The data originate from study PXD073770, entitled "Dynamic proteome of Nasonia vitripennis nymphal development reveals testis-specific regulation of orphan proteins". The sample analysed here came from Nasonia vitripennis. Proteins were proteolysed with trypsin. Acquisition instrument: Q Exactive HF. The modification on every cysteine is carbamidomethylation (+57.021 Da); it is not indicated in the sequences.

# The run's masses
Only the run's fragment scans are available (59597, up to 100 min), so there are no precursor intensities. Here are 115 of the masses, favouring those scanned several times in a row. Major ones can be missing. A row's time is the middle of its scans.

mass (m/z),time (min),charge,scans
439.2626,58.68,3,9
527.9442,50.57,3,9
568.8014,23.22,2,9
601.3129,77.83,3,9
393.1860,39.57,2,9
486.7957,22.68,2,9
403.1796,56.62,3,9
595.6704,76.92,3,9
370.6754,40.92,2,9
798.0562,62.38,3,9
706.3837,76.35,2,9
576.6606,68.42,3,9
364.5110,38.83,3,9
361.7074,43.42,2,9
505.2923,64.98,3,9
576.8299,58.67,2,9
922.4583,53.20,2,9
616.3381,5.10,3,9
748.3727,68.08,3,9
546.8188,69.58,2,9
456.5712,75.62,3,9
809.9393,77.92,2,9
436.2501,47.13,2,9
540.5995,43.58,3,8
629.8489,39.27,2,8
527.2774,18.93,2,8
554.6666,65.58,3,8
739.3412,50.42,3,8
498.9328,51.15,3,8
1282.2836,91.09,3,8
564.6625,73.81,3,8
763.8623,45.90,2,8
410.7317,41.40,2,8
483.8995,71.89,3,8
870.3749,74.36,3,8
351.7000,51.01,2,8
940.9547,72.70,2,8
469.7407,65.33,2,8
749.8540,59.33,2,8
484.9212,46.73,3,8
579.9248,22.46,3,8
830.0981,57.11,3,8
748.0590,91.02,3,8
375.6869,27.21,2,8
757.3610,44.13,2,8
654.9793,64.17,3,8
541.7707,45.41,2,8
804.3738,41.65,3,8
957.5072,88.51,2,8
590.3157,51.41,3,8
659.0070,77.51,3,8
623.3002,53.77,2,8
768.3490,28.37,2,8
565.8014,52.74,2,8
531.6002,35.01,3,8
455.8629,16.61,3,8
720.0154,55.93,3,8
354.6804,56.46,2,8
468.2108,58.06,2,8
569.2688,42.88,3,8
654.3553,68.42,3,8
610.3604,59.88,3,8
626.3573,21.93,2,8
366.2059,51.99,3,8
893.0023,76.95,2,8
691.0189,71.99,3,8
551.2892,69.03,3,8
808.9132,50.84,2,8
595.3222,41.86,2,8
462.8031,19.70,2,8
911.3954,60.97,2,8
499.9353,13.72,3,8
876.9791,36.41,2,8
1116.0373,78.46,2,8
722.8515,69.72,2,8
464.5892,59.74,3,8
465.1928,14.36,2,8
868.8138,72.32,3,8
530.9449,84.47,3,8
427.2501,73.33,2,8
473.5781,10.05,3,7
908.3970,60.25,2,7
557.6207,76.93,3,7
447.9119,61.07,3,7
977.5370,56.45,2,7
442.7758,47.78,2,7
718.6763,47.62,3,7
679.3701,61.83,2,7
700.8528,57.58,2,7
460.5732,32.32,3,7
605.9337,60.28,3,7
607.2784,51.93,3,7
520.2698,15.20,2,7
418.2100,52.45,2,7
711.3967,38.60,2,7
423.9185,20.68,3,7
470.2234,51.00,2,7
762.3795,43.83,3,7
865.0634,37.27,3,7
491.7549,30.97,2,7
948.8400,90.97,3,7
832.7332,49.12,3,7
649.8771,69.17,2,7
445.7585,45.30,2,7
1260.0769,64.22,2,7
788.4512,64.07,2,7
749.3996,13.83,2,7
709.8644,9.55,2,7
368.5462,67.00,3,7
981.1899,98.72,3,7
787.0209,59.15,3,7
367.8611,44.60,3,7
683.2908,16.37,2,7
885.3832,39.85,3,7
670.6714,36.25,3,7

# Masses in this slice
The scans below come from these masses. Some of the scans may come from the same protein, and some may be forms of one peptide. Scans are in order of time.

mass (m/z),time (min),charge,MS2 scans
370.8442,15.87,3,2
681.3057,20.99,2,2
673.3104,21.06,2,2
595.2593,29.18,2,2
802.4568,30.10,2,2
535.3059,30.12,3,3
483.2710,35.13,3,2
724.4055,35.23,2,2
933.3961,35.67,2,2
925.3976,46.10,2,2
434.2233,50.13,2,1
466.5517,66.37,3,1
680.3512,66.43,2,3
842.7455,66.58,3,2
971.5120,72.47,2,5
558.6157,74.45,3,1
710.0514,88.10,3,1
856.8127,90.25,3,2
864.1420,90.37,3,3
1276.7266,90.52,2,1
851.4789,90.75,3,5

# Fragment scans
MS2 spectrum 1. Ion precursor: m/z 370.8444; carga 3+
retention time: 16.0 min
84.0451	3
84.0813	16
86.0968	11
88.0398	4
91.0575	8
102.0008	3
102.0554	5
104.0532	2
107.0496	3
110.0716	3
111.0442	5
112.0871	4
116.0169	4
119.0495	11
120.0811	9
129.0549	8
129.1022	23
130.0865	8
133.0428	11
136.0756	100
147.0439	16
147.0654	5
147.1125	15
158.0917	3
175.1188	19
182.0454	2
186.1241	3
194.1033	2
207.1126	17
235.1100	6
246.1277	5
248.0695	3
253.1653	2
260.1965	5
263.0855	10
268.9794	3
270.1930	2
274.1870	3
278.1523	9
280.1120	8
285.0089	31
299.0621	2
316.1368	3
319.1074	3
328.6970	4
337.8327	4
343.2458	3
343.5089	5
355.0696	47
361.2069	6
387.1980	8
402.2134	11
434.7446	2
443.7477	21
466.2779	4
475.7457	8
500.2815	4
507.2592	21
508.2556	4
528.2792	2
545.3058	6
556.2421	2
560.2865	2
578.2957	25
Peptide candidates:
1. CFM[Oxidation]REPVR, probable
From: Eukaryotic initiation factor 4A (A0A7M7Q204)
Peak labels: {"175.12": "y1 +R", "274.19": "y2 +V", "186.12": "y3^2 +P", "500.28": "y4 +E", "328.70": "y5^2 +R", "402.21": "y6^2 +M[Oxidation]", "475.75": "y7^2 +F", "158.09": "y1-NH3", "443.75": "y7-CH4SO^2", "133.04": "a1", "280.11": "a2", "84.05": "immonium E-H2O", "102.06": "immonium E", "104.05": "immonium M", "112.09": "immonium R-NH3", "120.08": "immonium F"}

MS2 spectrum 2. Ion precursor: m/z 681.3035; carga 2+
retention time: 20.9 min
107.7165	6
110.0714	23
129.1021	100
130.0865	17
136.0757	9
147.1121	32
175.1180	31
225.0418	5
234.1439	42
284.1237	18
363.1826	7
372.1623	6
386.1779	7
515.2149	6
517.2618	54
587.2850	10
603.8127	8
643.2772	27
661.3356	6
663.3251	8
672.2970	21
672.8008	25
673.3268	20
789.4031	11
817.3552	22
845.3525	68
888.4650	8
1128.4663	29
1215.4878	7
Peptide candidates:
1. RNDEQW[Oxidation]PGESK, probable
From: a variant or close relative of Eukaryotic initiation factor 4A (A0A7M7Q204)
Peak labels: {"147.11": "y1 +K", "234.14": "y2 +S", "363.18": "y3 +E", "517.26": "y5 +PG", "386.18": "b3 +RND", "515.21": "b4 +E", "643.28": "b5 +Q", "845.35": "b6 +W[Oxidation]", "1128.47": "b9 +PGE", "1215.49": "b10 +S", "129.10": "y1-H2O", "130.09": "y1-NH3", "817.36": "a6", "672.30": "precursor-H2O^2", "672.80": "precursor-NH3^2", "284.12": "int. PGE"}

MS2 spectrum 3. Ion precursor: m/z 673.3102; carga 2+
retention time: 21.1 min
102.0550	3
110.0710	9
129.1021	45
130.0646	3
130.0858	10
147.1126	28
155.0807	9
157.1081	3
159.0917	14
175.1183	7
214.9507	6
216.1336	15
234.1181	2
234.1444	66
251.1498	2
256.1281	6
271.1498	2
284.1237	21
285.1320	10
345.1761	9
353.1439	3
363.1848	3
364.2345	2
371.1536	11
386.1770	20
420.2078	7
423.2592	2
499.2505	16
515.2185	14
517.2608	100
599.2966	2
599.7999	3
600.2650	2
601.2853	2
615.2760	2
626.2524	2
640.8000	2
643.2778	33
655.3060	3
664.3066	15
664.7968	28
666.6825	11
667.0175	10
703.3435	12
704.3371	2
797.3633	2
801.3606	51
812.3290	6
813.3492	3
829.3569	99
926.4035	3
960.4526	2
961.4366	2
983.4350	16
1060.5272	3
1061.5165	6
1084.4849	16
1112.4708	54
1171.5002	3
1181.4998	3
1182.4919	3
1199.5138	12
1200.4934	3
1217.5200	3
Against scan 2, the neutral mass is about 15.99 Da lighter. Recurring here: that scan's b3, b4, b5, y1, y2, y3 and y5. Moved by the same mass: that scan's b6 to 829.36, b9 to 1112.47, b10 to 1199.51.
Peptide candidates:
1. RNDEQWPGESK, confident
From: a variant or close relative of Eukaryotic initiation factor 4A (A0A7M7Q204)
Peak labels: {"147.11": "y1 +K", "234.14": "y2 +S", "363.18": "y3 +E", "420.21": "y4 +G", "517.26": "y5 +P", "703.34": "y6 +W", "960.45": "y8 +EQ", "271.15": "b2 +RN", "386.18": "b3 +D", "515.22": "b4 +E", "643.28": "b5 +Q", "829.36": "b6 +W", "926.40": "b7 +P", "983.44": "b8 +G", "1112.47": "b9 +E", "1199.51": "b10 +S", "600.27": "b10^2", "129.10": "y1-H2O", "130.09": "y1-NH3", "216.13": "y2-H2O", "345.18": "y3-H2O", "499.25": "y5-H2O", "1171.50": "y10-H2O", "626.25": "b5-NH3", "812.33": "b6-NH3", "1181.50": "b10-H2O", "1182.49": "b10-NH3", "801.36": "a6", "1084.48": "a9", "664.31": "precursor-H2O^2", "664.80": "precursor-NH3^2", "155.08": "int. PG", "284.12": "int. PGE", "371.15": "int. PGES", "102.06": "immonium E", "159.09": "immonium W"}

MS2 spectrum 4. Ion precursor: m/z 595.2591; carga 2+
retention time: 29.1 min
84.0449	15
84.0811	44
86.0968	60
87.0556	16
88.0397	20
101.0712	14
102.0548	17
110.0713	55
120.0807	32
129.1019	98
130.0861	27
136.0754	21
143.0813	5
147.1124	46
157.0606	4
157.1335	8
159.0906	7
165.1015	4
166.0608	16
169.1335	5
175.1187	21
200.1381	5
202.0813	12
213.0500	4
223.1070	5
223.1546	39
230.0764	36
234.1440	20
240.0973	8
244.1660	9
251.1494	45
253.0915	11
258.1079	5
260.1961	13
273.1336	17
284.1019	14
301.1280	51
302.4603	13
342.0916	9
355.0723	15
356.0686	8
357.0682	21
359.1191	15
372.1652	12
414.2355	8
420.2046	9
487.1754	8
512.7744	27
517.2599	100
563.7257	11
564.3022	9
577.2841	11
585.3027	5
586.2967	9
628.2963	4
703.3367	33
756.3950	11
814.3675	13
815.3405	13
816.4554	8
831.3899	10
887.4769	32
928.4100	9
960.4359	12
Against scan 3, this peptide measures about 156.10 Da lighter. Recurring here: scan 3's y1, y2, y4, y5, y6 and y8. Moved by the same mass: scan 3's b3 to 230.08 (b2 here), b4 to 359.12 (b3 here), b5 to 487.18 (b4 here).
Peptide candidates:
1. NDEQWPGESK, confident
From: Eukaryotic initiation factor 4A (A0A7M7Q204)
Peak labels: {"147.11": "y1 +K", "234.14": "y2 +S", "420.20": "y4 +GE", "517.26": "y5 +P", "703.34": "y6 +W", "831.39": "y7 +Q", "960.44": "y8 +E", "230.08": "b2 +ND", "359.12": "b3 +E", "487.18": "b4 +Q", "129.10": "y1-H2O", "130.09": "y1-NH3", "814.37": "y7-NH3", "213.05": "b2-NH3", "342.09": "b3-NH3", "87.06": "a1", "202.08": "a2", "84.04": "immonium E-H2O", "84.08": "immonium K-NH3", "88.04": "immonium D", "101.07": "immonium Q", "102.05": "immonium E", "159.09": "immonium W"}

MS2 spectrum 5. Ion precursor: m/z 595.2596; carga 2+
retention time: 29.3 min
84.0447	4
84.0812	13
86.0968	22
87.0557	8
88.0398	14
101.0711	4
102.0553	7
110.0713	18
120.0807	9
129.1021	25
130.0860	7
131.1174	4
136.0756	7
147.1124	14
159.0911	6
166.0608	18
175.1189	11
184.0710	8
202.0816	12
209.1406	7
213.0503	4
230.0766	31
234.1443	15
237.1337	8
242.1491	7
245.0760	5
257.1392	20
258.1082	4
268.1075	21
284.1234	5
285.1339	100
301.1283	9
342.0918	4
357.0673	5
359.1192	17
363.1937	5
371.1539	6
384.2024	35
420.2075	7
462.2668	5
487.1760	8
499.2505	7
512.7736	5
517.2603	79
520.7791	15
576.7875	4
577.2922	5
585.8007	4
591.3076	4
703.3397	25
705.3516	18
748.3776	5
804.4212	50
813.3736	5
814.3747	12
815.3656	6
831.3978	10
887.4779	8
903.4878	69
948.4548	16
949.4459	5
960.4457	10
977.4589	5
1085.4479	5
Same precursor as scan 4 and at about the same time. Recurring here: that scan's b4, y1, y2, y4, y5, y6, y7 and y8.
Peptide candidates:
1. NDEQWPGESK, confident
From: Eukaryotic initiation factor 4A (A0A7M7Q204)
Peak labels: {"147.11": "y1 +K", "234.14": "y2 +S", "420.21": "y4 +GE", "517.26": "y5 +P", "703.34": "y6 +W", "831.40": "y7 +Q", "960.45": "y8 +E", "230.08": "b2 +ND", "359.12": "b3 +E", "487.18": "b4 +Q", "129.10": "y1-H2O", "130.09": "y1-NH3", "499.25": "y5-H2O", "814.37": "y7-NH3", "213.05": "b2-NH3", "342.09": "b3-NH3", "87.06": "a1", "202.08": "a2", "284.12": "int. PGE", "371.15": "int. PGES", "84.04": "immonium E-H2O", "84.08": "immonium K-NH3", "88.04": "immonium D", "101.07": "immonium Q", "102.06": "immonium E", "159.09": "immonium W"}
Probably mixed in: FHVVNEVTSR (2+, m/z 594.31): y1 175.12, b2 285.13, b3 384.20, y4 462.27, y5 591.31, y6 705.35, y7 804.42, y8 903.49

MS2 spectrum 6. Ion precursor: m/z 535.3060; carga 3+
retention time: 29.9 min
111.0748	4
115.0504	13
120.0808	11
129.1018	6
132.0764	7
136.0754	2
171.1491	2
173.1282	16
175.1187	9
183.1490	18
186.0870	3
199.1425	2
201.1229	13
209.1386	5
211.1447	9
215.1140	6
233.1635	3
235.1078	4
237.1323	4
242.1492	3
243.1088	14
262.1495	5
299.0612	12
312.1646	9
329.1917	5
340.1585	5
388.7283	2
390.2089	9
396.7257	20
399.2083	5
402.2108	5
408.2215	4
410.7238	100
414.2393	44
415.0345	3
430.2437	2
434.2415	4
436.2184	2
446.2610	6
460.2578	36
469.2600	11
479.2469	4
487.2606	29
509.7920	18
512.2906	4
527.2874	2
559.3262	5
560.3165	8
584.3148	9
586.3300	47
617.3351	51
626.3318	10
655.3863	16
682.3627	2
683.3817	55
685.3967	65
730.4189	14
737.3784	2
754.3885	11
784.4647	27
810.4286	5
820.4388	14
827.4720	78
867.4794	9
Peptide candidates:
1. RLEQGVHVVVGTPGR, confident
From: Eukaryotic initiation factor 4A (A0A7M7Q204)
Peak labels: {"175.12": "y1 +R", "329.19": "y3 +PG", "430.24": "y4 +T", "487.26": "y5 +G", "586.33": "y6 +V", "685.40": "y7 +V", "784.46": "y8 +V", "527.29": "b4", "584.31": "b5 +G", "683.38": "b6 +V", "820.44": "b7 +H", "410.72": "b7^2", "460.26": "b8^2 +V", "509.79": "b9^2 +V", "559.33": "b10^2 +V", "215.11": "y2-NH3", "312.16": "y3-NH3", "402.21": "b7-NH3^2", "655.39": "a6", "171.15": "int. VV-CO", "186.09": "int. QG", "199.14": "int. VV", "209.14": "int. VH-CO", "237.13": "int. VH"}
Probably mixed in: GGQPIGGLGSAR (2+, m/z 535.29): b2 115.05, b3 243.11, b4 340.16, y4 390.21, y6 560.32, y7 617.34, y8 730.42, y9 827.47

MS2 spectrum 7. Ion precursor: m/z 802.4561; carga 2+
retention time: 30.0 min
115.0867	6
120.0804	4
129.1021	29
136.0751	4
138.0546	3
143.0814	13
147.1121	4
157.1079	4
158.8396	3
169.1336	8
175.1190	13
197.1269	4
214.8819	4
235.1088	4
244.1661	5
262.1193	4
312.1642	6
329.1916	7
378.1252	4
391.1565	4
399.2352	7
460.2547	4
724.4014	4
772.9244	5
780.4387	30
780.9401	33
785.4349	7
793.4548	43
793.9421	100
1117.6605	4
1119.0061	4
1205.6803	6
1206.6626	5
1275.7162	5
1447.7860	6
The same neutral mass as scan 6, at another charge and at about the same time. Recurring here: scan 6's b8^2, y1 and y3.
Peptide candidates:
1. RLEQGVHVVVGTPGR, probable
From: Eukaryotic initiation factor 4A (A0A7M7Q204)
Peak labels: {"175.12": "y1 +R", "329.19": "y3 +PG", "1205.68": "y12", "1447.79": "y14 +LE", "724.40": "y14^2", "399.24": "b3 +RLE", "460.25": "b8^2", "1117.66": "b10 +VV", "1275.72": "b12 +GT", "157.11": "y1-H2O", "312.16": "y3-NH3", "793.45": "precursor-H2O^2", "793.94": "precursor-NH3^2"}

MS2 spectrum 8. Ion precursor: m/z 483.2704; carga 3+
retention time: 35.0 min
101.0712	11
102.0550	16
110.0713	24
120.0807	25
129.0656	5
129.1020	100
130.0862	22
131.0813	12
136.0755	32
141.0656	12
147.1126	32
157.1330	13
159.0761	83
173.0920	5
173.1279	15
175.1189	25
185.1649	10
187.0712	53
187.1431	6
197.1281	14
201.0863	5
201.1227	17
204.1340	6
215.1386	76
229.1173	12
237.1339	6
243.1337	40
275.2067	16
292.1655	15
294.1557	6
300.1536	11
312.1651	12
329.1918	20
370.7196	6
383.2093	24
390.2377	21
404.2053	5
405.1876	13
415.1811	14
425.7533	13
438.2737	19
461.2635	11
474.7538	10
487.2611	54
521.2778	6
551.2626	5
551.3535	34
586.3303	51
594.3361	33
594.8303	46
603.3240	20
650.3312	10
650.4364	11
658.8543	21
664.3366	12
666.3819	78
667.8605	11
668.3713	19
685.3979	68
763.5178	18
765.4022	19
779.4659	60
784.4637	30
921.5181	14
Against scan 6, this peptide measures about 156.11 Da lighter. The peaks in common include that scan's y1, y3, y5, y6, y7 and y8. Shifted by that mass: that scan's b7 to 664.34 (b6 here).
Peptide candidates:
1. LEQGVHVVVGTPGR, confident
From: Eukaryotic initiation factor 4A (A0A7M7Q204)
Peak labels: {"175.12": "y1 +R", "329.19": "y3 +PG", "487.26": "y5 +GT", "586.33": "y6 +V", "685.40": "y7 +V", "784.46": "y8 +V", "921.52": "y9 +H", "461.26": "y9^2", "667.86": "y13^2", "243.13": "b2 +LE", "664.34": "b6", "312.17": "y3-NH3", "668.37": "y7-NH3", "594.34": "y12-H2O^2", "594.83": "y12-NH3^2", "658.85": "y13-H2O^2", "215.14": "a2", "294.16": "int. GVH", "101.07": "immonium Q", "102.06": "immonium E", "110.07": "immonium H"}
Probably mixed in: DALDLYKK (2+, m/z 483.27): y1 147.11, b2 187.07, y2 275.21, b3 300.15, b4 415.18, y4 551.35, y5 666.38, y6 779.47

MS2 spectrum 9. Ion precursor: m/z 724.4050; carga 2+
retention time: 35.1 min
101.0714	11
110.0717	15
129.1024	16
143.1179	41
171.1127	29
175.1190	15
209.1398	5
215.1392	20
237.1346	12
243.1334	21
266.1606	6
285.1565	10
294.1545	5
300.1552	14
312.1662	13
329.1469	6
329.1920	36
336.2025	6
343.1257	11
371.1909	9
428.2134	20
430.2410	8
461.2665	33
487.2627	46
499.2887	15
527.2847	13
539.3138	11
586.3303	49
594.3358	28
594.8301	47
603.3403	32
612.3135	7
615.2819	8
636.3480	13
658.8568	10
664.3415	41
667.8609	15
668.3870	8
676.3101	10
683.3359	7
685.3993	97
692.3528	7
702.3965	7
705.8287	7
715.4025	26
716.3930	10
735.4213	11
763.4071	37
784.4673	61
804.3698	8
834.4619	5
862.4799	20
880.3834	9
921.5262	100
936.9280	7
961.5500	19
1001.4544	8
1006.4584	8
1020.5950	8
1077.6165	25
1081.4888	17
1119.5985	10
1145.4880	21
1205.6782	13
The same neutral mass as scan 8, at another charge and at about the same time. Shared peaks include that scan's y3, y5, y6, y7, y8, y9, y9^2 and y13^2.
Peptide candidates:
1. LEQGVHVVVGTPGR, confident
From: Eukaryotic initiation factor 4A (A0A7M7Q204)
Peak labels: {"175.12": "y1 +R", "329.19": "y3 +PG", "430.24": "y4 +T", "487.26": "y5 +G", "586.33": "y6 +V", "685.40": "y7 +V", "784.47": "y8 +V", "921.53": "y9 +H", "461.27": "y9^2", "1020.60": "y10 +V", "1077.62": "y11 +G", "539.31": "y11^2", "1205.68": "y12 +Q", "603.34": "y12^2", "667.86": "y13^2 +E", "243.13": "b2 +LE", "371.19": "b3 +Q", "428.21": "b4 +G", "527.28": "b5 +V", "664.34": "b6 +H", "763.41": "b7 +V", "862.48": "b8 +V", "961.55": "b9 +V", "312.17": "y3-NH3", "594.34": "y12-H2O^2", "594.83": "y12-NH3^2", "658.86": "y13-H2O^2", "215.14": "a2", "499.29": "a5", "636.35": "a6", "715.40": "precursor-H2O^2", "209.14": "int. VH-CO", "237.13": "int. VH", "285.16": "int. QGV", "294.15": "int. GVH", "336.20": "int. VHV", "101.07": "immonium Q", "110.07": "immonium H"}
Probably mixed in: AVELSFDHKPEDQPEM[Oxidation]QR (3+, m/z 724.67): b2 171.11, b3 300.16, y5 676.31, y6 804.37, y9 1145.49

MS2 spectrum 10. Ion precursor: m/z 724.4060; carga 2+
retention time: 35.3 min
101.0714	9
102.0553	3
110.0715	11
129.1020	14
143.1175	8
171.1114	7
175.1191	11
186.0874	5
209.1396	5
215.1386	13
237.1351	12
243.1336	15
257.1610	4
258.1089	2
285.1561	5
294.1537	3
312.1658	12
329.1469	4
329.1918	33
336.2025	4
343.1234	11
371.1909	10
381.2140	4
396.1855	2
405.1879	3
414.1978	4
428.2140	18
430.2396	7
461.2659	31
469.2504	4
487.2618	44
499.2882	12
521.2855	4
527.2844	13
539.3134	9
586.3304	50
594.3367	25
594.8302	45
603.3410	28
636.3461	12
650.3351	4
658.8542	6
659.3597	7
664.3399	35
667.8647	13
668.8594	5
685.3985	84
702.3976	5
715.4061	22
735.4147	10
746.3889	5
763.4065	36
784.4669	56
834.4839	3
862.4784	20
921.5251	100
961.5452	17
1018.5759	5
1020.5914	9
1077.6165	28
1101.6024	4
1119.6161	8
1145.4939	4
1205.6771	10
The same precursor as scan 9 and at about the same time. Recurring here: scan 9's y9, y9^2, y10, y11, y11^2, y12, y12^2 and y13^2.
Peptide candidates:
1. LEQGVHVVVGTPGR, confident
From: Eukaryotic initiation factor 4A (A0A7M7Q204)
Peak labels: {"175.12": "y1 +R", "329.19": "y3 +PG", "430.24": "y4 +T", "487.26": "y5 +G", "586.33": "y6 +V", "685.40": "y7 +V", "784.47": "y8 +V", "921.53": "y9 +H", "461.27": "y9^2", "1020.59": "y10 +V", "1077.62": "y11 +G", "539.31": "y11^2", "1205.68": "y12 +Q", "603.34": "y12^2", "667.86": "y13^2 +E", "243.13": "b2 +LE", "371.19": "b3 +Q", "428.21": "b4 +G", "527.28": "b5 +V", "664.34": "b6 +H", "763.41": "b7 +V", "862.48": "b8 +V", "961.55": "b9 +V", "1018.58": "b10 +G", "1119.62": "b11 +T", "312.17": "y3-NH3", "469.25": "y5-H2O", "594.34": "y12-H2O^2", "594.83": "y12-NH3^2", "658.85": "y13-H2O^2", "746.39": "b7-NH3", "1101.60": "b11-H2O", "215.14": "a2", "499.29": "a5", "636.35": "a6", "735.41": "a7", "834.48": "a8", "186.09": "int. QG", "209.14": "int. VH-CO", "237.14": "int. VH", "258.11": "int. EQ", "285.16": "int. QGV", "294.15": "int. GVH", "336.20": "int. VHV", "414.20": "int. EQGV", "101.07": "immonium Q", "102.06": "immonium E", "110.07": "immonium H", "659.36": "y13-H2O^2 13C"}

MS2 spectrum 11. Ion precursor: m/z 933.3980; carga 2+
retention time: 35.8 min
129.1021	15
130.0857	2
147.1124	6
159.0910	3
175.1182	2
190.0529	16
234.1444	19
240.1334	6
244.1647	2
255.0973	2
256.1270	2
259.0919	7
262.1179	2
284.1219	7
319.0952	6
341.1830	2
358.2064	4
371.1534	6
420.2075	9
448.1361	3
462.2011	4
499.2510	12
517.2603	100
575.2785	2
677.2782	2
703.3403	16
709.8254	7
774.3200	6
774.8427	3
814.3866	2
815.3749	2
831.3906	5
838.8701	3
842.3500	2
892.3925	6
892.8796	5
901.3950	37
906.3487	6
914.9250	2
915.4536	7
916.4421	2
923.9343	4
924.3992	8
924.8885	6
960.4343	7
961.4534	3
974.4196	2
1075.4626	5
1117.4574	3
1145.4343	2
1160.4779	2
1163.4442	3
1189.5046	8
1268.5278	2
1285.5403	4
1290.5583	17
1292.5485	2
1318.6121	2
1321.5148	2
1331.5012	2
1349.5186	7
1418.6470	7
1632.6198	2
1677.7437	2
Against scan 5, the neutral mass is about 676.28 Da heavier. The peaks in common include scan 5's y1, y2, y4, y5, y6, y7 and y8. Shifted by that mass: that scan's b2 to 906.35 (b7 here), b4 to 1163.44 (b9 here).
Peptide candidates:
1. [Acetyl]-M[Oxidation]EEKTNDEQWPGESK, confident
From: Eukaryotic initiation factor 4A (A0A7M7Q204)
Peak labels: {"147.11": "y1 +K", "234.14": "y2 +S", "420.21": "y4 +GE", "517.26": "y5 +P", "703.34": "y6 +W", "831.39": "y7 +Q", "960.43": "y8 +E", "1075.46": "y9 +D", "1189.50": "y10 +N", "1290.56": "y11 +T", "1418.65": "y12 +K", "709.83": "y12^2", "838.87": "y14^2 +EE", "190.05": "b1 +[Acetyl]-M[Oxidation]", "319.10": "b2 +E", "448.14": "b3 +E", "677.28": "b5 +KT", "906.35": "b7 +ND", "1163.44": "b9 +EQ", "1349.52": "b10 +W", "1632.62": "b13 +PGE", "129.10": "y1-H2O", "130.09": "y1-NH3", "499.25": "y5-H2O", "255.10": "b2-CH4SO", "842.35": "b7-CH4SO", "1145.43": "b9-H2O", "1331.50": "b10-H2O", "901.40": "precursor-CH4SO^2", "924.40": "precursor-H2O^2", "924.89": "precursor-NH3^2", "259.09": "int. EE", "284.12": "int. PGE", "371.15": "int. PGES", "159.09": "immonium W"}

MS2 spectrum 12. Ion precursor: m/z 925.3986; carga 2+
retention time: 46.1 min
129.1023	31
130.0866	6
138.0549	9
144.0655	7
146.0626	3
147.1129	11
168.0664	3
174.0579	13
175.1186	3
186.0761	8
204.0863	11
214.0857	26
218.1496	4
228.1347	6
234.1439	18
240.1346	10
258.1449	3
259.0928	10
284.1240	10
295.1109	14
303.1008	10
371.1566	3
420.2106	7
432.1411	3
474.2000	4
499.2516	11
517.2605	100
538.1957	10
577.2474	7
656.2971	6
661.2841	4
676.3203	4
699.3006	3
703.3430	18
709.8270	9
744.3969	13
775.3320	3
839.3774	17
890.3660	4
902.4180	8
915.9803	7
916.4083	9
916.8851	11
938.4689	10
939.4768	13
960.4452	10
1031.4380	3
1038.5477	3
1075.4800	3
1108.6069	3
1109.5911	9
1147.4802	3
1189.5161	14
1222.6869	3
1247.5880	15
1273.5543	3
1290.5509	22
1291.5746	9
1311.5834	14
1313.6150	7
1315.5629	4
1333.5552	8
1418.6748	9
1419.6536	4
Relative to scan 11, this peptide measures about 16.00 Da lighter. Recurring here: scan 11's y5, y6, y8, y9, y10, y11, y12 and y12^2. Shifted by that mass: scan 11's b1 to 174.06, b2 to 303.10, b3 to 432.14, b5 to 661.28, b7 to 890.37.
Peptide candidates:
1. [Acetyl]-MEEKTNDEQWPGESK, confident
From: Eukaryotic initiation factor 4A (A0A7M7Q204)
Peak labels: {"147.11": "y1 +K", "234.14": "y2 +S", "420.21": "y4 +GE", "517.26": "y5 +P", "703.34": "y6 +W", "960.45": "y8 +EQ", "1075.48": "y9 +D", "1189.52": "y10 +N", "1290.55": "y11 +T", "1418.67": "y12 +K", "709.83": "y12^2", "174.06": "b1 +[Acetyl]-M", "303.10": "b2 +E", "432.14": "b3 +E", "661.28": "b5 +KT", "775.33": "b6 +N", "890.37": "b7 +D", "1333.56": "b10 +EQW", "129.10": "y1-H2O", "130.09": "y1-NH3", "499.25": "y5-H2O", "1273.55": "y11-NH3", "146.06": "a1", "916.41": "precursor-H2O^2", "916.89": "precursor-NH3^2", "240.13": "int. EK-H2O", "258.14": "int. EK", "259.09": "int. EE", "284.12": "int. PGE", "371.16": "int. PGES"}

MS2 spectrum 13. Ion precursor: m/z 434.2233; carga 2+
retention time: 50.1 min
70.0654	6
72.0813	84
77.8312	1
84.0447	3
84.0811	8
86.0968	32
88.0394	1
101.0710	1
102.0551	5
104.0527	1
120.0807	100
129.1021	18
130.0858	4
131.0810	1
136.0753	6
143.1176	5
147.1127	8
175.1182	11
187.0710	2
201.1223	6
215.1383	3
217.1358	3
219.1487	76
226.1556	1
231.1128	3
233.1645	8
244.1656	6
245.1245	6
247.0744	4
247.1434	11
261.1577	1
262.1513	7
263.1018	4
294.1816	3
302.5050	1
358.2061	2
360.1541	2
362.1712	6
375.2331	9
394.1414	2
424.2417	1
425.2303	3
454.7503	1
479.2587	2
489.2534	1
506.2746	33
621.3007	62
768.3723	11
Peptide candidates:
1. VFDMISR, confident
From: Eukaryotic initiation factor 4A (A0A7M7Q204)
Peak labels: {"175.12": "y1 +R", "262.15": "y2 +S", "375.23": "y3 +I", "506.27": "y4 +M", "621.30": "y5 +D", "768.37": "y6 +F", "247.14": "b2 +VF", "362.17": "b3 +D", "245.12": "y2-NH3", "358.21": "y3-NH3", "489.25": "y4-NH3", "219.15": "a2", "201.12": "int. IS", "247.07": "int. DM", "263.10": "int. FD", "394.14": "int. FDM", "72.08": "immonium V", "86.10": "immonium L/I", "88.04": "immonium D", "104.05": "immonium M", "120.08": "immonium F"}

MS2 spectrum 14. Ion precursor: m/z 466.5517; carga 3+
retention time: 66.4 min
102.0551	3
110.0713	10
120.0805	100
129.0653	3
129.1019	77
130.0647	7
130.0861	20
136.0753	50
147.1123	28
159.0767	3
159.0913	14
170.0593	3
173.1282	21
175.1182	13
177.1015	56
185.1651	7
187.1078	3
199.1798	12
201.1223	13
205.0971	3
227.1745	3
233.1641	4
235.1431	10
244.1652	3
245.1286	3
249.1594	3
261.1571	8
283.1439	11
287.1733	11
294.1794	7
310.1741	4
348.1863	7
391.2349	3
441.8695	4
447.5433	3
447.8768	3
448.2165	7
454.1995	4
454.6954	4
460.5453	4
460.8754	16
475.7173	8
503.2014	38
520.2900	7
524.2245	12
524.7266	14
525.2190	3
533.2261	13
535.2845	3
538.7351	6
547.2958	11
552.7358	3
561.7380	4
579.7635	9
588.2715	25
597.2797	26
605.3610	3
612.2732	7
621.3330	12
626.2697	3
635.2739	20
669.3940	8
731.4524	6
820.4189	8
Peptide candidates:
1. GFKDQIYDVFK with a calcium ion in place of two protons (+37.947 Da) (unlocalised), probable
From: Eukaryotic initiation factor 4A (A0A7M7Q204)
Peak labels: {"147.11": "y1 +K", "294.18": "y2 +F", "475.72": "y7^2", "533.23": "y8^2 +D", "597.28": "y9^2 +K", "447.54": "y10^3 +F", "205.10": "b2 +GF", "448.22": "b4 +KD", "503.20": "b8^2", "552.74": "b9^2 +V", "626.27": "b10^2 +F", "129.10": "y1-H2O", "130.09": "y1-NH3", "524.22": "y8-H2O^2", "588.27": "y9-H2O^2", "177.10": "a2", "460.55": "precursor-H2O^3", "460.88": "precursor-NH3^3", "120.08": "immonium F", "136.08": "immonium Y", "447.88": "y10^3 13C", "524.73": "y8-H2O^2 13C"}

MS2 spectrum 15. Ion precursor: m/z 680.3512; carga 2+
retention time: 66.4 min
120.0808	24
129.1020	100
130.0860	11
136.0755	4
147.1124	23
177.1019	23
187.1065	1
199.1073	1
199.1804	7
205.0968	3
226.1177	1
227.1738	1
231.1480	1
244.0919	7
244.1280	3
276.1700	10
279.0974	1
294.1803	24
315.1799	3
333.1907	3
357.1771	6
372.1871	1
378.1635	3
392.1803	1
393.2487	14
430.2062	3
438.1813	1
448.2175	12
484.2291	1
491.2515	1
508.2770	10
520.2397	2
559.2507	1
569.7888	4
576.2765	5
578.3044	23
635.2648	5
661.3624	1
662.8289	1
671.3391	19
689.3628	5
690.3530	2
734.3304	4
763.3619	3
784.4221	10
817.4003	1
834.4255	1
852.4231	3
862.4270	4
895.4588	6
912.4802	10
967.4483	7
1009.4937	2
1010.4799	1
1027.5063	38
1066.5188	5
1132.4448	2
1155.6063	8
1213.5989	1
Relative to scan 14, the neutral mass is about 37.95 Da lighter. Shared peaks include that scan's b2, b4, y1 and y2. Moved by the same mass, divided by the ion's charge: scan 14's b8^2 to 484.23, y9^2 to 578.30.
Peptide candidates:
1. GFKDQIYDVFK, confident
From: Eukaryotic initiation factor 4A (A0A7M7Q204)
Peak labels: {"147.11": "y1 +K", "294.18": "y2 +F", "393.25": "y3 +V", "508.28": "y4 +D", "671.34": "y5 +Y", "784.42": "y6 +I", "912.48": "y7 +Q", "1027.51": "y8 +D", "1155.61": "y9 +K", "578.30": "y9^2", "205.10": "b2 +GF", "333.19": "b3 +K", "448.22": "b4 +D", "576.28": "b5 +Q", "689.36": "b6 +I", "852.42": "b7 +Y", "967.45": "b8 +D", "484.23": "b8^2", "1066.52": "b9 +V", "129.10": "y1-H2O", "130.09": "y1-NH3", "276.17": "y2-H2O", "491.25": "y4-NH3", "895.46": "y7-NH3", "1009.49": "y8-H2O", "1010.48": "y8-NH3", "569.79": "y9-NH3^2", "315.18": "b3-H2O", "430.21": "b4-H2O", "559.25": "b5-NH3", "177.10": "a2", "661.36": "a6", "244.09": "int. DQ", "244.13": "int. KD", "279.10": "int. YD", "357.18": "int. DQI", "372.19": "int. KDQ", "378.16": "int. YDV", "392.18": "int. IYD", "520.24": "int. DQIY", "120.08": "immonium F", "136.08": "immonium Y"}

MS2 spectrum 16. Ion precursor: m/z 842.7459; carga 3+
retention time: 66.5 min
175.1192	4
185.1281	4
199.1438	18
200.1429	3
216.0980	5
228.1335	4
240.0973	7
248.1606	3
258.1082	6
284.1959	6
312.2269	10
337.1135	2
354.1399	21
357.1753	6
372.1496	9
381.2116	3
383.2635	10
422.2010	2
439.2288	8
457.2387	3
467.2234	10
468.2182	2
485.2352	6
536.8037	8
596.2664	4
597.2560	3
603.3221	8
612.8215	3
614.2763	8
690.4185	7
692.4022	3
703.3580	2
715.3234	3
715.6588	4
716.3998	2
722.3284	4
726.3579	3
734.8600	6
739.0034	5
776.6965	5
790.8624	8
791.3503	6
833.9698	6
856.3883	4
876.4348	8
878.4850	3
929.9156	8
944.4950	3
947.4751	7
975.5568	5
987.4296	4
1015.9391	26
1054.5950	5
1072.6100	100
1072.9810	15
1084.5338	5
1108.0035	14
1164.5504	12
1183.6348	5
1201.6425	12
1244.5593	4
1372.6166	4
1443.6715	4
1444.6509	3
Peptide candidates:
1. VVIALGDFMHAQCHACIGGTNVR, confident
From: Eukaryotic initiation factor 4A (A0A7M7Q204)
Peak labels: {"175.12": "y1 +R", "603.32": "y6", "716.40": "y7 +I", "876.43": "y8 +C", "947.48": "y9 +A", "1084.53": "y10 +H", "1244.56": "y11 +C", "1372.62": "y12 +Q", "1443.67": "y13 +A", "722.33": "y13^2", "790.86": "y14^2 +H", "856.39": "y15^2 +M", "929.92": "y16^2 +F", "987.43": "y17^2 +D", "1015.94": "y18^2 +G", "1108.00": "y20^2 +AL", "739.00": "y20^3", "1164.55": "y21^2 +I", "776.70": "y21^3", "199.14": "b2 +VV", "312.23": "b3 +I", "383.26": "b4 +A", "614.28": "y11-NH3^2", "216.10": "int. GGT", "228.13": "int. IGG", "284.20": "int. VIA", "357.18": "int. ALGD"}
Probably mixed in: EQNLEPPSTPVIFSK (2+, m/z 843.44): b2 258.11, b3 372.15, y3 381.21, b4 485.24, y6 690.42, y9 975.56, y10 1072.61, y11 1201.64

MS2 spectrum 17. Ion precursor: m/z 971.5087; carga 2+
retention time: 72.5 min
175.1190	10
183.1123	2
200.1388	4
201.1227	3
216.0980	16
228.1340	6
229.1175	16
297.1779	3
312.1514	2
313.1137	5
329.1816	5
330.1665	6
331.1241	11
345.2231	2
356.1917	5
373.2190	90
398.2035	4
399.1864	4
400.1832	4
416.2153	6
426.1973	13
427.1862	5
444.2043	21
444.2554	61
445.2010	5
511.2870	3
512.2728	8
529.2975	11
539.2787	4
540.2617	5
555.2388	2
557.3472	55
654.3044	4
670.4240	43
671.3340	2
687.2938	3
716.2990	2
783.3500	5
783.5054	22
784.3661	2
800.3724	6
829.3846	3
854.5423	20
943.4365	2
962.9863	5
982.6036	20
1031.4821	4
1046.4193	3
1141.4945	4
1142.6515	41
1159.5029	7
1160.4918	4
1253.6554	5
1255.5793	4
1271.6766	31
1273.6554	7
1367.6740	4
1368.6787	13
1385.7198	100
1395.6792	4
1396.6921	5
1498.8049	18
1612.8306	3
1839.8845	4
Peptide candidates:
1. IDTNINECQALILAPTR, confident
From: Eukaryotic initiation factor 4A (A0A7M7Q204)
Peak labels: {"175.12": "y1 +R", "373.22": "y3 +PT", "444.26": "y4 +A", "670.42": "y6 +IL", "783.51": "y7 +L", "854.54": "y8 +A", "982.60": "y9 +Q", "1271.68": "y11 +EC", "1385.72": "y12 +N", "1498.80": "y13 +I", "1612.83": "y14 +N", "229.12": "b2 +ID", "330.17": "b3 +T", "444.20": "b4 +N", "671.33": "b6 +IN", "800.37": "b7 +E", "1159.50": "b10 +CQA", "356.19": "y3-NH3", "1253.66": "y11-H2O", "1368.68": "y12-NH3", "312.15": "b3-H2O", "426.20": "b4-H2O", "427.19": "b4-NH3", "539.28": "b5-H2O", "540.26": "b5-NH3", "654.30": "b6-NH3", "783.35": "b7-NH3", "1141.49": "b10-H2O", "1367.67": "b12-H2O", "201.12": "a2", "416.22": "a4", "962.99": "precursor-NH3^2", "200.14": "int. NI-CO", "216.10": "int. TN", "228.13": "int. NI", "313.11": "int. DTN-H2O", "329.18": "int. TNI", "331.12": "int. DTN"}

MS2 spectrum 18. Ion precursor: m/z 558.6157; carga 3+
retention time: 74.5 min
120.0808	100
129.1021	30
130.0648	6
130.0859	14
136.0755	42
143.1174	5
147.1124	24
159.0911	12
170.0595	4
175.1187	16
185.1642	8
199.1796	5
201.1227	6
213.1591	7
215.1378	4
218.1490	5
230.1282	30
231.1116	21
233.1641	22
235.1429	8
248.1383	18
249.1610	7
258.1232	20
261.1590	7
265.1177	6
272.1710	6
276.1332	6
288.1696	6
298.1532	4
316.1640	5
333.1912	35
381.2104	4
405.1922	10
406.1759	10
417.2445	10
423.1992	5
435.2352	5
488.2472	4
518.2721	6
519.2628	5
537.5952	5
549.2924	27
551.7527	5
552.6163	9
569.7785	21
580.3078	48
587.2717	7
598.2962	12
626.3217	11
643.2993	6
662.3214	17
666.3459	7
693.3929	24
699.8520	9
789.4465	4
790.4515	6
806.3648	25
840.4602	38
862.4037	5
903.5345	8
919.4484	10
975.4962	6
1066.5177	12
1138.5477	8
Peptide candidates:
1. QFFIYIEREDWK, confident
From: Eukaryotic initiation factor 4A (A0A7M7Q204)
Peak labels: {"147.11": "y1 +K", "333.19": "y2 +W", "862.40": "y6", "975.50": "y7 +I", "488.25": "y7^2", "1138.55": "y8 +Y", "569.78": "y8^2", "626.32": "y9^2 +I", "699.85": "y10^2 +F", "276.13": "b2 +QF", "423.20": "b3 +F", "549.29": "b8^2", "129.10": "y1-H2O", "130.09": "y1-NH3", "316.16": "y2-NH3", "258.12": "b2-H2O", "405.19": "b3-H2O", "406.18": "b3-NH3", "518.27": "b4-H2O", "519.26": "b4-NH3", "662.32": "b10-H2O^2", "248.14": "a2", "552.62": "precursor-H2O^3", "233.16": "int. FI-CO", "261.16": "int. FI", "120.08": "immonium F", "136.08": "immonium Y", "159.09": "immonium W"}

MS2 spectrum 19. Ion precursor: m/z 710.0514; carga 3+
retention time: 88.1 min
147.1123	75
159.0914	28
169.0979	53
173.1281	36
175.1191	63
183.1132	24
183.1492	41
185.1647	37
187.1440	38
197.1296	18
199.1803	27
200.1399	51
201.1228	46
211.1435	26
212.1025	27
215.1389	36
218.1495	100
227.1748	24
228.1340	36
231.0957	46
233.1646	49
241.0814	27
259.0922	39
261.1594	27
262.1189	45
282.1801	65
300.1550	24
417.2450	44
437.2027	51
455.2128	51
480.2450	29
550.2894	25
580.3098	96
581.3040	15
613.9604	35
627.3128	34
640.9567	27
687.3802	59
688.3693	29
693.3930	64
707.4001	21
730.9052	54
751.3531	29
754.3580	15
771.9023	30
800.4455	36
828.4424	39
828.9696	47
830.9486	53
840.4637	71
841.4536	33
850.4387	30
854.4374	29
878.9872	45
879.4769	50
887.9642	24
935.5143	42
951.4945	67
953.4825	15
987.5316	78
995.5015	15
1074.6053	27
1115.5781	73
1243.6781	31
Peptide candidates:
1. EELTLEGIKQFFIYIER, confident
From: Eukaryotic initiation factor 4A (A0A7M7Q204)
Peak labels: {"175.12": "y1 +R", "417.25": "y3 +IE", "580.31": "y4 +Y", "693.39": "y5 +I", "840.46": "y6 +F", "987.53": "y7 +F", "1115.58": "y8 +Q", "1243.68": "y9 +K", "707.40": "y11^2 +GI", "878.99": "y14^2 +TLE", "259.09": "b2 +EE", "241.08": "b2-H2O", "455.21": "b4-H2O", "754.36": "b7-H2O", "231.10": "a2", "300.16": "int. LEG"}

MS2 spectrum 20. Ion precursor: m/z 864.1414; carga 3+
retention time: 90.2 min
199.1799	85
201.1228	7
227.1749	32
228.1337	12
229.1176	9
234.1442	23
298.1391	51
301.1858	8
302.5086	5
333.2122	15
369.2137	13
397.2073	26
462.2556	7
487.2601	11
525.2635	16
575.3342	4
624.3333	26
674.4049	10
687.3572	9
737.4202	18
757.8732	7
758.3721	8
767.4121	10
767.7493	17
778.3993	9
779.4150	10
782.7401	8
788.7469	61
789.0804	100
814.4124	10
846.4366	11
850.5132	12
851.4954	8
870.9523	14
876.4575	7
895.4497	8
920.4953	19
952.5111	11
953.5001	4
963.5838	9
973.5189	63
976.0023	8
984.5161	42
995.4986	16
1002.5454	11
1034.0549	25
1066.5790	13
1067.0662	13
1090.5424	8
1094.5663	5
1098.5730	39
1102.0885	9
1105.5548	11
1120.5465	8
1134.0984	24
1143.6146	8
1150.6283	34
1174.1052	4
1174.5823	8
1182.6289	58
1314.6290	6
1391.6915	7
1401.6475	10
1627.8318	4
Peptide candidates: no reliable match

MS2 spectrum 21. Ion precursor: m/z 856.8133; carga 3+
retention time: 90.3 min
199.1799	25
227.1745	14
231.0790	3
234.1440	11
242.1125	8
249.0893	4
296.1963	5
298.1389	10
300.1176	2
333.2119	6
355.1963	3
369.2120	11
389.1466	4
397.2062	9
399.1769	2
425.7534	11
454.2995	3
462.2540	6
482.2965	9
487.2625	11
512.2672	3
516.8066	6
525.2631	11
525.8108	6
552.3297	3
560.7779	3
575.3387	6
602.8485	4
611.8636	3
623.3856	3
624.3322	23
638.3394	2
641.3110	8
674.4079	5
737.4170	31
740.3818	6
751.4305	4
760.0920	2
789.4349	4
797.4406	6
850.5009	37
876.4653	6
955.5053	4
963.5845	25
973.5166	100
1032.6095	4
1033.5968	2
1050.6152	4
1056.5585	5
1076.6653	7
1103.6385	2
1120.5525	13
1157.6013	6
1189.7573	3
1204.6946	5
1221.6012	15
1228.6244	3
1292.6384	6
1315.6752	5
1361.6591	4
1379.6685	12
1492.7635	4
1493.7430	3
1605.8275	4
Peptide candidates:
1. LLPAEVQVILLSATM[Oxidation]PSDVLEVSK, confident
From: Eukaryotic initiation factor 4A (A0A7M7Q204)
Peak labels: {"234.14": "y2 +SK", "333.21": "y3 +V", "462.25": "y4 +E", "575.34": "y5 +L", "674.41": "y6 +V", "789.43": "y7 +D", "876.47": "y8 +S", "973.52": "y9 +P", "487.26": "y9^2", "1120.55": "y10 +M[Oxidation]", "560.78": "y10^2", "1221.60": "y11 +T", "1292.64": "y12 +A", "1379.67": "y13 +S", "1492.76": "y14 +L", "1605.83": "y15 +L", "227.17": "b2 +LL", "751.43": "b7", "850.50": "b8 +V", "963.58": "b9 +I", "1076.67": "b10 +L", "1189.76": "b11 +L", "955.51": "y9-H2O", "1056.56": "y10-CH4SO", "1157.60": "y11-CH4SO", "1315.68": "y13-CH4SO", "1361.66": "y13-H2O", "199.18": "a2", "231.08": "int. TM[Oxidation]-H2O", "249.09": "int. TM[Oxidation]", "298.14": "int. PAE", "300.12": "int. PSD", "397.21": "int. PAEV", "454.30": "int. QVIL", "512.27": "int. PSDVL", "525.26": "int. PAEVQ", "624.33": "int. PAEVQV", "641.31": "int. PSDVLE"}

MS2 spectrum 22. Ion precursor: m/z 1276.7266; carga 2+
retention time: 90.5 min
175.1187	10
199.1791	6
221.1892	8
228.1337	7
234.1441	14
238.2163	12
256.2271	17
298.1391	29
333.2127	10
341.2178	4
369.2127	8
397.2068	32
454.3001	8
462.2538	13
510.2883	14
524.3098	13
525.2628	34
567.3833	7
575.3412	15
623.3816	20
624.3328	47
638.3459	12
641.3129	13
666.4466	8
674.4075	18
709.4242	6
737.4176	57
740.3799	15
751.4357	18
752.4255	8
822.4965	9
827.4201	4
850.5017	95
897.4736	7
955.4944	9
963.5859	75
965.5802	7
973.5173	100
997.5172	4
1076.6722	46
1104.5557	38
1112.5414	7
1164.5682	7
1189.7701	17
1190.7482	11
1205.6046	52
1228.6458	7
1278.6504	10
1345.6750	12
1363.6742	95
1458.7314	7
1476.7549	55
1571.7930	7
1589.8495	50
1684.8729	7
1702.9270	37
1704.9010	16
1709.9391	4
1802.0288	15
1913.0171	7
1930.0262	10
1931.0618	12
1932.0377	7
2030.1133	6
Compared with scan 21, this peptide measures about 15.98 Da lighter. Shared peaks include that scan's b10, b11, y2, y3, y4, y5, y6 and y9. Moved by the same mass: scan 21's y10 to 1104.56, y11 to 1205.60, y13 to 1363.67, y14 to 1476.75, y15 to 1589.85.
Peptide candidates:
1. LLPAEVQVILLSATMPSDVLEVSK, probable
From: Eukaryotic initiation factor 4A (A0A7M7Q204)
Peak labels: {"234.14": "y2 +SK", "333.21": "y3 +V", "462.25": "y4 +E", "575.34": "y5 +L", "674.41": "y6 +V", "973.52": "y9 +PSD", "1104.56": "y10 +M", "1205.60": "y11 +T", "1363.67": "y13 +SA", "1476.75": "y14 +L", "1589.85": "y15 +L", "1702.93": "y16 +I", "1930.03": "y18 +QV", "524.31": "b5", "623.38": "b6 +V", "751.44": "b7 +Q", "850.50": "b8 +V", "963.59": "b9 +I", "1076.67": "b10 +L", "1189.77": "b11 +L", "955.49": "y9-H2O", "1345.68": "y13-H2O", "1458.73": "y14-H2O", "1913.02": "y18-NH3", "199.18": "a2", "228.13": "int. VQ", "298.14": "int. PAE", "341.22": "int. QVI", "397.21": "int. PAEV", "454.30": "int. QVIL", "525.26": "int. PAEVQ", "624.33": "int. PAEVQV", "641.31": "int. PSDVLE"}

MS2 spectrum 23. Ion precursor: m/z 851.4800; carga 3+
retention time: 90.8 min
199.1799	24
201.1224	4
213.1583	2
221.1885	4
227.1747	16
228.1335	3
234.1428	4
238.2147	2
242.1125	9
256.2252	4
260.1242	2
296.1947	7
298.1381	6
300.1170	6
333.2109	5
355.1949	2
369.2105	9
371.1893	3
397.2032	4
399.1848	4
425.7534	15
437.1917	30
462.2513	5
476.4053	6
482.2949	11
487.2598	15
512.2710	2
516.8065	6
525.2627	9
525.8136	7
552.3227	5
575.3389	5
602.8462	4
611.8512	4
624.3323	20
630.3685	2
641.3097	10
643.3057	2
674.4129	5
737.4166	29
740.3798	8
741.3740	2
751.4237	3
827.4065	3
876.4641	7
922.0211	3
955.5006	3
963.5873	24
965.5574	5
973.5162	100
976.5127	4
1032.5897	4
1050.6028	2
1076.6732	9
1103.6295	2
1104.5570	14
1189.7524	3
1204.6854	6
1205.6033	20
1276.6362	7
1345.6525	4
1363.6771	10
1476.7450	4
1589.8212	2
The same neutral mass as scan 22, in a different charge state and at about the same time. Recurring here: scan 22's y5, y6, y9, y10, y11, y13, y14 and y15.
Peptide candidates:
1. LLPAEVQVILLSATMPSDVLEVSK, confident
From: Eukaryotic initiation factor 4A (A0A7M7Q204)
Peak labels: {"234.14": "y2 +SK", "333.21": "y3 +V", "462.25": "y4 +E", "575.34": "y5 +L", "674.41": "y6 +V", "876.46": "y8 +SD", "973.52": "y9 +P", "487.26": "y9^2", "1104.56": "y10 +M", "1205.60": "y11 +T", "1276.64": "y12 +A", "1363.68": "y13 +S", "1476.75": "y14 +L", "1589.82": "y15 +L", "227.17": "b2 +LL", "751.42": "b7", "963.59": "b9 +VI", "1076.67": "b10 +L", "1189.75": "b11 +L", "955.50": "y9-H2O", "1345.65": "y13-H2O", "199.18": "a2", "201.12": "int. LS", "213.16": "int. VI", "228.13": "int. VQ", "242.11": "int. SAT-H2O", "260.12": "int. SAT", "298.14": "int. PAE", "300.12": "int. PSD", "397.20": "int. PAEV", "399.18": "int. PSDV", "512.27": "int. PSDVL", "525.26": "int. PAEVQ", "624.33": "int. PAEVQV", "641.31": "int. PSDVLE"}

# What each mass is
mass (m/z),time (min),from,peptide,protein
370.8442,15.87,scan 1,CFM[Oxidation]REPVR,Eukaryotic initiation factor 4A (A0A7M7Q204)
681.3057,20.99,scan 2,RNDEQW[Oxidation]PGESK,a variant or close relative of Eukaryotic initiation factor 4A (A0A7M7Q204)
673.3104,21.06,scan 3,RNDEQWPGESK,a variant or close relative of Eukaryotic initiation factor 4A (A0A7M7Q204)
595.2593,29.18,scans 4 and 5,NDEQWPGESK,Eukaryotic initiation factor 4A (A0A7M7Q204)
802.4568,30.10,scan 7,RLEQGVHVVVGTPGR,Eukaryotic initiation factor 4A (A0A7M7Q204)
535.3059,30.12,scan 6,RLEQGVHVVVGTPGR,Eukaryotic initiation factor 4A (A0A7M7Q204)
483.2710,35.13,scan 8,LEQGVHVVVGTPGR,Eukaryotic initiation factor 4A (A0A7M7Q204)
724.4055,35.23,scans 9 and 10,LEQGVHVVVGTPGR,Eukaryotic initiation factor 4A (A0A7M7Q204)
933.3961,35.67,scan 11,[Acetyl]-M[Oxidation]EEKTNDEQWPGESK,Eukaryotic initiation factor 4A (A0A7M7Q204)
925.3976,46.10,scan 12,[Acetyl]-MEEKTNDEQWPGESK,Eukaryotic initiation factor 4A (A0A7M7Q204)
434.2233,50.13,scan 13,VFDMISR,Eukaryotic initiation factor 4A (A0A7M7Q204)
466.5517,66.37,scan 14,GFKDQIYDVFK with a calcium ion in place of two protons (+37.947 Da); the site is not settled,Eukaryotic initiation factor 4A (A0A7M7Q204)
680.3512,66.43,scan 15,GFKDQIYDVFK,Eukaryotic initiation factor 4A (A0A7M7Q204)
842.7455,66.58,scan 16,VVIALGDFMHAQCHACIGGTNVR,Eukaryotic initiation factor 4A (A0A7M7Q204)
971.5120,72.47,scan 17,IDTNINECQALILAPTR,Eukaryotic initiation factor 4A (A0A7M7Q204)
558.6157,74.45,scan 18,QFFIYIEREDWK,Eukaryotic initiation factor 4A (A0A7M7Q204)
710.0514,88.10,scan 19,EELTLEGIKQFFIYIER,Eukaryotic initiation factor 4A (A0A7M7Q204)
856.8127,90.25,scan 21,LLPAEVQVILLSATM[Oxidation]PSDVLEVSK,Eukaryotic initiation factor 4A (A0A7M7Q204)
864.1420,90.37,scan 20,unlabelled,-
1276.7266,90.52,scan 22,LLPAEVQVILLSATMPSDVLEVSK,Eukaryotic initiation factor 4A (A0A7M7Q204)
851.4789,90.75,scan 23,LLPAEVQVILLSATMPSDVLEVSK,Eukaryotic initiation factor 4A (A0A7M7Q204)

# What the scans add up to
- Scans 1, 2, 3, 4, 5, 6, 7, 8, 9, 10, 11, 12, 13, 14, 15, 16, 17, 18, 19, 21, 22 and 23: 13 peptides of Eukaryotic initiation factor 4A (A0A7M7Q204) or of its close relatives.